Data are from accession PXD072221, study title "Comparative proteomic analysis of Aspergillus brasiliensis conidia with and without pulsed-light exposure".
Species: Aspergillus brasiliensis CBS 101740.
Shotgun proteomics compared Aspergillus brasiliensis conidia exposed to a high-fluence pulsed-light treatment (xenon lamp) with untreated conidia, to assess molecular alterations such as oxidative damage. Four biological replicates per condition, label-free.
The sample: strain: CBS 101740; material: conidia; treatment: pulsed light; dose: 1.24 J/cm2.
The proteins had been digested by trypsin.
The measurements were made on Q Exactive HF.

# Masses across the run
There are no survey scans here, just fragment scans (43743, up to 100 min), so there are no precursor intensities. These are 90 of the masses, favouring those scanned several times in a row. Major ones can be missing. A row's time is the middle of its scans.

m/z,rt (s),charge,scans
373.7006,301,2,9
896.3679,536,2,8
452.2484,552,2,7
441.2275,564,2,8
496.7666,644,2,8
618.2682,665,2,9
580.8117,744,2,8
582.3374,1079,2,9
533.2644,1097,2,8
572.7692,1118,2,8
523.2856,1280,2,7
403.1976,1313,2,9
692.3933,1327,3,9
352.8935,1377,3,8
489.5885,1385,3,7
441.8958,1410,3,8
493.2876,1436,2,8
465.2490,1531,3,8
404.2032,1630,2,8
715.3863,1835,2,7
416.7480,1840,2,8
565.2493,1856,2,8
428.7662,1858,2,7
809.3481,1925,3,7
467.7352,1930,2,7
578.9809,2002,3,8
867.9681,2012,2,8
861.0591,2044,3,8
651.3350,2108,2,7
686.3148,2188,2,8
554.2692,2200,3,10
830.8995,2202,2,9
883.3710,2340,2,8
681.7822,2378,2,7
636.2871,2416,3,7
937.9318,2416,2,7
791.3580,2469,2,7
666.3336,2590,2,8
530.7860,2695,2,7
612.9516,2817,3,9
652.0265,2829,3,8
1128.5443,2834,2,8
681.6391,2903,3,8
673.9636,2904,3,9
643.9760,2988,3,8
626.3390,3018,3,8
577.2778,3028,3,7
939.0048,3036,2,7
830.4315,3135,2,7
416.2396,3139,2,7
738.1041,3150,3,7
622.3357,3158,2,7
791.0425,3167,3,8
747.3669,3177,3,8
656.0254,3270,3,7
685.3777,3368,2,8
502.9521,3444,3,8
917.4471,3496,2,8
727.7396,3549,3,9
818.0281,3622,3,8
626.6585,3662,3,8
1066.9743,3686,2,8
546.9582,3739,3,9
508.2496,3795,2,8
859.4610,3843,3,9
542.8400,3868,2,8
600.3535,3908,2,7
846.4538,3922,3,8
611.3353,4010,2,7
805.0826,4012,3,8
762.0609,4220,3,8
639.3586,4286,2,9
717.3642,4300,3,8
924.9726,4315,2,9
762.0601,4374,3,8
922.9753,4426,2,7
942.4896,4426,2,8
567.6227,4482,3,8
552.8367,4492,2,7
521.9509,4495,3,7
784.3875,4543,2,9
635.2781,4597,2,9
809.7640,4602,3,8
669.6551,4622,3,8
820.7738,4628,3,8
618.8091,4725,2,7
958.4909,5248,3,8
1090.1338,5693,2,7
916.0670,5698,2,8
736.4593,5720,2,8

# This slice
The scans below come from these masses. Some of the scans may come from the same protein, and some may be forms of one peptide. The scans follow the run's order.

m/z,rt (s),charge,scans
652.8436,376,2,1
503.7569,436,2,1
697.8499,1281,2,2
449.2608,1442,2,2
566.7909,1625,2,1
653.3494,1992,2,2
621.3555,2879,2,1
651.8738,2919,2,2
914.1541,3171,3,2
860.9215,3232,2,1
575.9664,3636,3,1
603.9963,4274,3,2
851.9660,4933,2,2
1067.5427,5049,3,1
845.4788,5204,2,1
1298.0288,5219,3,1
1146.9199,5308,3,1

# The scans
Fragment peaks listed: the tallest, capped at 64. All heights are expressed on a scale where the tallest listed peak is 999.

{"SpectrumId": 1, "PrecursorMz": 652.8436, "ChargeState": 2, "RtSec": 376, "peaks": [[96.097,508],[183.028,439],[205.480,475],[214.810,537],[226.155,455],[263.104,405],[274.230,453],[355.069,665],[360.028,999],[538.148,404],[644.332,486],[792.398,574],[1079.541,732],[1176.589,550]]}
Best hit: KPTSVTSESNVR [90%]
Source protein: Uncharacterized protein (ASPBRDRAFT_37494, A0A1L9V2Y0)
What each peak is: b2 226.155 | parent-NH3++ 644.332 | y7 792.398 | y10 1079.541 | y11 1176.589

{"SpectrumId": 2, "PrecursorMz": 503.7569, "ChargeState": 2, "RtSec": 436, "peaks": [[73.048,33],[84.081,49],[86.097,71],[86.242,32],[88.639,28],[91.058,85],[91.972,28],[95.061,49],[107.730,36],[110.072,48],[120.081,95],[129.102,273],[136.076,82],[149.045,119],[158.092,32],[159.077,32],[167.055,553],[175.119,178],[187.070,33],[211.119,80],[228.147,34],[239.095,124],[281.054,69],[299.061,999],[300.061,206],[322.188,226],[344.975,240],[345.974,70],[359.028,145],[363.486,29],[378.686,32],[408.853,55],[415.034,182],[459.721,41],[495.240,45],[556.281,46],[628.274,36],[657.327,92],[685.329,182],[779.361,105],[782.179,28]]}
Best hit: ARGEAAEFR [98%]
Source protein: Proteasome subunit alpha type (ASPBRDRAFT_51778, A0A1L9UWU6)
What each peak is: imm F 120.081 | y1-NH3 158.092 | y1 175.119 | b2-NH3 211.119 | b2 228.147 | y2 322.188 | y8-NH3++ 459.721 | parent-NH3++ 495.240 | b6 556.281 | b7 685.329 | y7 779.361

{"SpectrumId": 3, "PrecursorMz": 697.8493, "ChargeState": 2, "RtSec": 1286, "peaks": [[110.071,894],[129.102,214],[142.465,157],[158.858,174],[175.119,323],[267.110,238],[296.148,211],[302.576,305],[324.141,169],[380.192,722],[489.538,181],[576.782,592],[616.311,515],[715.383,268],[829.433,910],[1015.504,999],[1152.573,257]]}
Best hit: IEHWNVAQNAGR [99%]
Source protein: Rieske domain-containing protein (ASPBRDRAFT_200894, A0A1L9U4J5)
What each peak is: imm H 110.071 | y1 175.119 | int. EH 267.110 | b3 380.192 | y10++ 576.782 | y6 616.311 | y7 715.383 | y8 829.433 | y9 1015.504 | y10 1152.573

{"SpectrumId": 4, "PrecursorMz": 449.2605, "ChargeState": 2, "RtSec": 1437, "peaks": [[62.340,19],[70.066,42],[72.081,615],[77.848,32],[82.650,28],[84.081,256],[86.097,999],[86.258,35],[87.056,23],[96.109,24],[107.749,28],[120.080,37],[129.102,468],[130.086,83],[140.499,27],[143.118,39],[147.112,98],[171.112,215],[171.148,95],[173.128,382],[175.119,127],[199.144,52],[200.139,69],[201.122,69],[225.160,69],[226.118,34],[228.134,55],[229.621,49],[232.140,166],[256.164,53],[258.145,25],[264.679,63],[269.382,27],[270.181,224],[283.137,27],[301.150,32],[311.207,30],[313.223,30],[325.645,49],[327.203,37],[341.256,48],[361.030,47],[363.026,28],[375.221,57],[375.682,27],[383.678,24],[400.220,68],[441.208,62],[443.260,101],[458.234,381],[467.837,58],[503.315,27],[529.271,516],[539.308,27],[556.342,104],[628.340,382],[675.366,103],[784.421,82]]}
Best hit: LGVVAPEGR [99%]
Source protein: Rieske domain-containing protein (ASPBRDRAFT_200894, A0A1L9U4J5)
What each peak is: imm P 70.066 | imm V 72.081 | imm L/I 86.097 | a2 143.118 | b2 171.112 | int. VV-CO 171.148 | y1 175.119 | int. VV 199.144 | y4++ 229.621 | y2 232.140 | int. GVV 256.164 | b3 270.181 | int. GVVA 327.203 | y4-NH3 441.208 | y4 458.234 | y5 529.271 | y6 628.340

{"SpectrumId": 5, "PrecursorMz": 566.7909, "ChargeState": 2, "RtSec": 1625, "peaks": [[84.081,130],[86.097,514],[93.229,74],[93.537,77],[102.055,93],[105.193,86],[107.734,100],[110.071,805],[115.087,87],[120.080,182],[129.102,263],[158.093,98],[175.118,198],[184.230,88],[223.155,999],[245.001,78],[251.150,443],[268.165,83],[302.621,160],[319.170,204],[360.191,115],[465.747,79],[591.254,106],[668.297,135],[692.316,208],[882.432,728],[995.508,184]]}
Best hit: HITIFSDSGR [99%]
Source protein: Proteasome subunit alpha type (ASPBRDRAFT_51778, A0A1L9UWU6)
What each peak is: imm L/I 86.097 | imm H 110.071 | imm F 120.080 | y1-NH3 158.093 | y1 175.118 | a2 223.155 | b2 251.150 | y3 319.170 | y6 668.297 | y8 882.432 | y9 995.508

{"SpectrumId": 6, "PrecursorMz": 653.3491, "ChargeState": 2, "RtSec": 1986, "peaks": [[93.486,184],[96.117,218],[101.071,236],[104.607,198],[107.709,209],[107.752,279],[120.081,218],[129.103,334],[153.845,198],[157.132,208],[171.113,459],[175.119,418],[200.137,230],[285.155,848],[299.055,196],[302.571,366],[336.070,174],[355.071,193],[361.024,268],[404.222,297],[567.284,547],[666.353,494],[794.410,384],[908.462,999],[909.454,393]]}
Best hit: LGNINQVYTQR [99%]
Source protein: Proteasome subunit alpha type (ASPBRDRAFT_51778, A0A1L9UWU6)
What each peak is: imm Q 101.071 | b2 171.113 | y1 175.119 | b3 285.155 | y3 404.222 | y4 567.284 | y5 666.353 | y6 794.410 | y7 908.462

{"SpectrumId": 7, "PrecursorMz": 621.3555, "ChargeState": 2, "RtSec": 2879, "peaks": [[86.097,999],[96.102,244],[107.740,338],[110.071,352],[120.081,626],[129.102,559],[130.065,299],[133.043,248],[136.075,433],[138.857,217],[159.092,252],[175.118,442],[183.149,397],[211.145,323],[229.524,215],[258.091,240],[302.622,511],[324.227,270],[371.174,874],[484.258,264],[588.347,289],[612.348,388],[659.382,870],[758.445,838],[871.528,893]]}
Best hit: C(cam)PILVATAVAAR [99%]
Source protein: ATP-dependent RNA helicase DED1 (ASPBRDRAFT_127254, A0A1L9UHY0)
What each peak is: imm L/I 86.097 | a1 133.043 | y1 175.118 | int. PI-CO 183.149 | int. PI 211.145 | b2 258.091 | int. PIL 324.227 | b3 371.174 | b4 484.258 | y6 588.347 | parent-H2O++ 612.348 | y7 659.382 | y8 758.445 | y9 871.528

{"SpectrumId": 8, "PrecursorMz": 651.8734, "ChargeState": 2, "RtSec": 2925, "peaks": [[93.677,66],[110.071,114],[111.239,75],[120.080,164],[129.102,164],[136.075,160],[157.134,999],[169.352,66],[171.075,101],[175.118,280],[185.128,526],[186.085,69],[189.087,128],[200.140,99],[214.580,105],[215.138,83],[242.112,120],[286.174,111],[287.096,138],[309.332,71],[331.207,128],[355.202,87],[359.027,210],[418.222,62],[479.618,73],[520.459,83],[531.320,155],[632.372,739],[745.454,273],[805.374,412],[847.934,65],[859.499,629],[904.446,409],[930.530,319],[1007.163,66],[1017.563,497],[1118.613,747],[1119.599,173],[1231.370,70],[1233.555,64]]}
Best hit: AITSANITSLGVR [99%]
Source protein: Proteasome subunit alpha type (ASPBRDRAFT_51778, A0A1L9UWU6)
What each peak is: a2 157.134 | int. TS-H2O 171.075 | y1 175.118 | b2 185.128 | int. AN 186.085 | int. TS 189.087 | int. IT 215.138 | b3 286.174 | y3 331.207 | b4-H2O 355.202 | y5 531.320 | y6 632.372 | y7 745.454 | y8 859.499 | y9 930.530 | y10 1017.563 | y11 1118.613

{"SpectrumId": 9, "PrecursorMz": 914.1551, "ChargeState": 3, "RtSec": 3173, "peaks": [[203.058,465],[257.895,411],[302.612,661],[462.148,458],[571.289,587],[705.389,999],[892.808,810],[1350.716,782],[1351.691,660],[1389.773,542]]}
Best hit: no peptide assigned

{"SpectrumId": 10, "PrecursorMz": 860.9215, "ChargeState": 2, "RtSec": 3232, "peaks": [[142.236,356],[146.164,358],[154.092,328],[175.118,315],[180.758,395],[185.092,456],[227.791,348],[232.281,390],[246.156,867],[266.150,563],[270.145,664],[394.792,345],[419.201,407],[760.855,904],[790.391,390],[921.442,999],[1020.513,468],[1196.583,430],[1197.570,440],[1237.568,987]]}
Best hit: ISPSVGC(cam)VMTGSIADAR [90%]
Source protein: Proteasome subunit alpha type (ASPBRDRAFT_51778, A0A1L9UWU6)
What each peak is: y1 175.118 | int. SP 185.092 | y2 246.156 | y15++ 760.855 | y8 790.391 | y9 921.442 | y10 1020.513 | y12 1237.568

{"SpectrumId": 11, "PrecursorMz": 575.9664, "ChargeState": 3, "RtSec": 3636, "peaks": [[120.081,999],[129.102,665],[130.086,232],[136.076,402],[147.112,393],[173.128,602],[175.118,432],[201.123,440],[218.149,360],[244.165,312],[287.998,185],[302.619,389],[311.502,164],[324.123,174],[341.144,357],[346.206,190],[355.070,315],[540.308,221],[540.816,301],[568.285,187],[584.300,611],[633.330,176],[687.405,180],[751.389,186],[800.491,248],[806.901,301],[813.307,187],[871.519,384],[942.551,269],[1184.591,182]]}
Best hit: ISMEDAHAAILDLQAK [99%]
Source protein: Protein phosphatase 2C homolog 2 (ASPBRDRAFT_29204, A0A1L9UQQ7)
What each peak is: y1-H2O 129.102 | y1-NH3 130.086 | y1 147.112 | a2 173.128 | b2 201.123 | y2 218.149 | y3 346.206 | y10++ 540.308 | y6 687.405 | y7 800.491 | y15++ 806.901 | y8 871.519 | y9 942.551

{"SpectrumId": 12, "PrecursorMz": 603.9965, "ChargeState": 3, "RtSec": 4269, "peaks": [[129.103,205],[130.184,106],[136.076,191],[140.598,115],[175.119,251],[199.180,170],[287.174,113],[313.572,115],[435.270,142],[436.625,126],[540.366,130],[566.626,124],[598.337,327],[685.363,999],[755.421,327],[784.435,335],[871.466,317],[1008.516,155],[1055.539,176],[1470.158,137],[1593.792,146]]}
Best hit: VADKLIDPSSVSYIFR [90%]
Source protein: Proteasome subunit alpha type (ASPBRDRAFT_51778, A0A1L9UWU6)
What each peak is: imm Y 136.076 | y1 175.119 | y3 435.270 | y4 598.337 | y5 685.363 | b7 755.421 | y6 784.435 | y7 871.466 | y9 1055.539

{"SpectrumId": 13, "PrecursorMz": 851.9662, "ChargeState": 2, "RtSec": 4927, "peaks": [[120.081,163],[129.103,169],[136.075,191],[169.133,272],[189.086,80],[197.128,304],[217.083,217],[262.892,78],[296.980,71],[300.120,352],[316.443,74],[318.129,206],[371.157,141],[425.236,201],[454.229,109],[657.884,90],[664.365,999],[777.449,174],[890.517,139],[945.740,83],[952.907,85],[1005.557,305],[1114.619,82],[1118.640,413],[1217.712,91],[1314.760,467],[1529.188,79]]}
Best hit: TDTAPVIDLLPLGYSK [99%]
Source protein: ATP-dependent DNA helicase CHL1 (ASPBRDRAFT_51127, A0A1L9V387)
What each peak is: y1-H2O 129.103 | imm Y 136.075 | int. PV-CO 169.133 | a2 189.086 | int. PV 197.128 | b2 217.083 | b3-H2O 300.120 | b3 318.129 | b4-H2O 371.157 | int. PVID 425.236 | y4 454.229 | y12++ 657.884 | y6 664.365 | y7 777.449 | y9 1005.557 | y10 1118.640 | y11 1217.712 | y12 1314.760

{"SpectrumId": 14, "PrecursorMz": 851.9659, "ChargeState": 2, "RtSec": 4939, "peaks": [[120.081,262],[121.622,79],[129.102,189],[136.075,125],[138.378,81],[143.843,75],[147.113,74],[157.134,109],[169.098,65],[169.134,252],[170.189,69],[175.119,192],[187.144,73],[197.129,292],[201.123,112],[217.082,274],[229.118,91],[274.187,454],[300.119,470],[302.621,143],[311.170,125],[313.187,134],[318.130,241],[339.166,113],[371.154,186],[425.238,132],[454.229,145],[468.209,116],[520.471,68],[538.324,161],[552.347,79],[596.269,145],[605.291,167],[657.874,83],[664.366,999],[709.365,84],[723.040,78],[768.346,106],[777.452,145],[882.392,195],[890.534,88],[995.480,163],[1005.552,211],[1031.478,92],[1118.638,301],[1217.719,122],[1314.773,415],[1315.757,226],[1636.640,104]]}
Same precursor as scan 13 and at about the same time. The peaks in common include that scan's y4, y6, y7, y9, y10, y11, y12 and y12++.
Best hit: TDTAPVIDLLPLGYSK [99%]
Source protein: ATP-dependent DNA helicase CHL1 (ASPBRDRAFT_51127, A0A1L9V387)
What each peak is: y1-H2O 129.102 | imm Y 136.075 | y1 147.113 | int. AP 169.098 | int. PV-CO 169.134 | int. PV 197.129 | int. ID-CO 201.123 | b2 217.082 | int. ID 229.118 | b3-H2O 300.119 | b3 318.130 | b4-H2O 371.154 | int. PVID 425.238 | y4 454.229 | b5-H2O 468.209 | int. PVIDL 538.324 | y12++ 657.874 | y6 664.366 | y7 777.452 | y8 890.534 | y9 1005.552 | y10 1118.638 | y11 1217.719 | y12 1314.773

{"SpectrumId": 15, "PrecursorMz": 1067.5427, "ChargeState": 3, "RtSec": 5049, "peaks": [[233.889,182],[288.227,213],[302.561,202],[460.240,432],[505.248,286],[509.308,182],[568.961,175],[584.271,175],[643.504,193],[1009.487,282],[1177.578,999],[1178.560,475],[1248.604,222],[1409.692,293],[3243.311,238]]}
Best hit: TGGFLFPILSQAYQNGPSAAPAPAGGQFGYGR with an M+3 precursor [45%] or TGGFLFPILSQAYQN(deam)GPSAAPAPAGGQFGYGR with an M+2 precursor [10%] or another sequence or form [45%]
Source protein: ATP-dependent RNA helicase DED1 (ASPBRDRAFT_127254, A0A1L9UHY0), if the peptide is right
What each peak is for the leading candidate: y10++ 505.248 | y10 1009.487 | y12 1177.578 | y13 1248.604 | y28-NH3++ 1409.692

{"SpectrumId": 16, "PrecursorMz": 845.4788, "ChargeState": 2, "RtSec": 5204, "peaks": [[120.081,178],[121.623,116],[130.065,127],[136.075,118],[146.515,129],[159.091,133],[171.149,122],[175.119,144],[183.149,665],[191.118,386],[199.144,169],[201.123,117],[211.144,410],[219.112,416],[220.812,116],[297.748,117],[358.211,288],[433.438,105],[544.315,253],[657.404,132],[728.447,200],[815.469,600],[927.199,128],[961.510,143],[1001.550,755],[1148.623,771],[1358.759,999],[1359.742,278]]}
Best hit: AFIPIFWSALGAQLR [99%]
Source protein: Rieske domain-containing protein (ASPBRDRAFT_200894, A0A1L9U4J5)
What each peak is: imm F 120.081 | imm W 159.091 | y1 175.119 | int. IP-CO 183.149 | a2 191.118 | int. IP 211.144 | b2 219.112 | int. FIP 358.211 | y5 544.315 | y6 657.404 | y7 728.447 | y8 815.469 | y9 1001.550 | y10 1148.623 | y12 1358.759

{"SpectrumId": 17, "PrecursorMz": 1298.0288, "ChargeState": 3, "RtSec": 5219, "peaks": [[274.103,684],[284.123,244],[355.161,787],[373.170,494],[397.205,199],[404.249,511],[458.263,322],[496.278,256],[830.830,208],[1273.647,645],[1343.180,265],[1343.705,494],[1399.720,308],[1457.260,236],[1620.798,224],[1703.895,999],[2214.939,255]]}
Best hit: DGTVLPADLVILGVGVRPATDFLQGNPSVTLEQDGSIK [60%] or another sequence or form [40%]
Source protein: Rieske domain-containing protein (ASPBRDRAFT_200894, A0A1L9U4J5), if the peptide is right
What each peak is: b3 274.103 | int. PAD 284.123 | b4-H2O 355.161 | b4 373.170 | int. LPAD 397.205 | y4 404.249 | y12 1273.647 | y26++ 1343.180 | y27++ 1399.720 | y33++ 1703.895

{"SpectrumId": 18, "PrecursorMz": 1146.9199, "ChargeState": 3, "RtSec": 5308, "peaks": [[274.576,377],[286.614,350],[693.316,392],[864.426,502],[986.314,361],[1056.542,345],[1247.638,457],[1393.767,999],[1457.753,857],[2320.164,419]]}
Best hit: TAGYEVLNSFVNNAAIDSIPLVGNLSDVM(ox)LQR with an M+2 precursor [50%] or another sequence or form [50%]
Source protein: Importin-95 (ASPBRDRAFT_27253, A0A1L9UR95), if the peptide is right
What each peak is: y7 864.426 | y11 1247.638 | y13 1457.753

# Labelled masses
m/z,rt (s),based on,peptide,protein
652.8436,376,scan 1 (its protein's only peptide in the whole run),KPTSVTSESNVR,Uncharacterized protein (A0A1L9V2Y0) (rests on one peptide)
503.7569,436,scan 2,ARGEAAEFR,Proteasome subunit alpha type (A0A1L9UWU6)
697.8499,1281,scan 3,IEHWNVAQNAGR,Rieske domain-containing protein (A0A1L9U4J5)
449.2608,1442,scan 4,LGVVAPEGR,Rieske domain-containing protein (A0A1L9U4J5)
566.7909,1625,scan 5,HITIFSDSGR,Proteasome subunit alpha type (A0A1L9UWU6)
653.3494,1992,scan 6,LGNINQVYTQR,Proteasome subunit alpha type (A0A1L9UWU6)
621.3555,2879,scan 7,C(cam)PILVATAVAAR,ATP-dependent RNA helicase DED1 (A0A1L9UHY0)
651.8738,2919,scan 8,AITSANITSLGVR,Proteasome subunit alpha type (A0A1L9UWU6)
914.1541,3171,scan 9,unknown,-
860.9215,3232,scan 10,ISPSVGC(cam)VMTGSIADAR,Proteasome subunit alpha type (A0A1L9UWU6)
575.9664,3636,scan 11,ISMEDAHAAILDLQAK,Protein phosphatase 2C homolog 2 (A0A1L9UQQ7)
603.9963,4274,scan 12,VADKLIDPSSVSYIFR,Proteasome subunit alpha type (A0A1L9UWU6)
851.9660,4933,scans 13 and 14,TDTAPVIDLLPLGYSK,ATP-dependent DNA helicase CHL1 (A0A1L9V387)
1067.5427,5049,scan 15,TGGFLFPILSQAYQNGPSAAPAPAGGQFGYGR with an M+3 precursor (only a guess),"ATP-dependent RNA helicase DED1 (A0A1L9UHY0), if the peptide is right"
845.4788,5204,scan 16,AFIPIFWSALGAQLR,Rieske domain-containing protein (A0A1L9U4J5)
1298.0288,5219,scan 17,DGTVLPADLVILGVGVRPATDFLQGNPSVTLEQDGSIK (uncertain),"Rieske domain-containing protein (A0A1L9U4J5), if the peptide is right"
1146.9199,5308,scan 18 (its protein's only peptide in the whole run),TAGYEVLNSFVNNAAIDSIPLVGNLSDVM(ox)LQR with an M+2 precursor (only a guess),"Importin-95 (A0A1L9UR95), if the peptide is right (rests on one peptide)"

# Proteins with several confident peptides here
- Scans 2, 5, 6, 8, 10 and 12: 6 peptides of Proteasome subunit alpha type (ASPBRDRAFT_51778, A0A1L9UWU6). These scans cover residues 9-18, 28-40, 53-85, 91-99 and 115-125 of its 253 residues.
- Scans 3, 4 and 16: 3 peptides of Rieske domain-containing protein (ASPBRDRAFT_200894, A0A1L9U4J5). These scans cover residues 59-67, 432-443 and 462-476 of its 556 residues. Scan 17 may belong here too.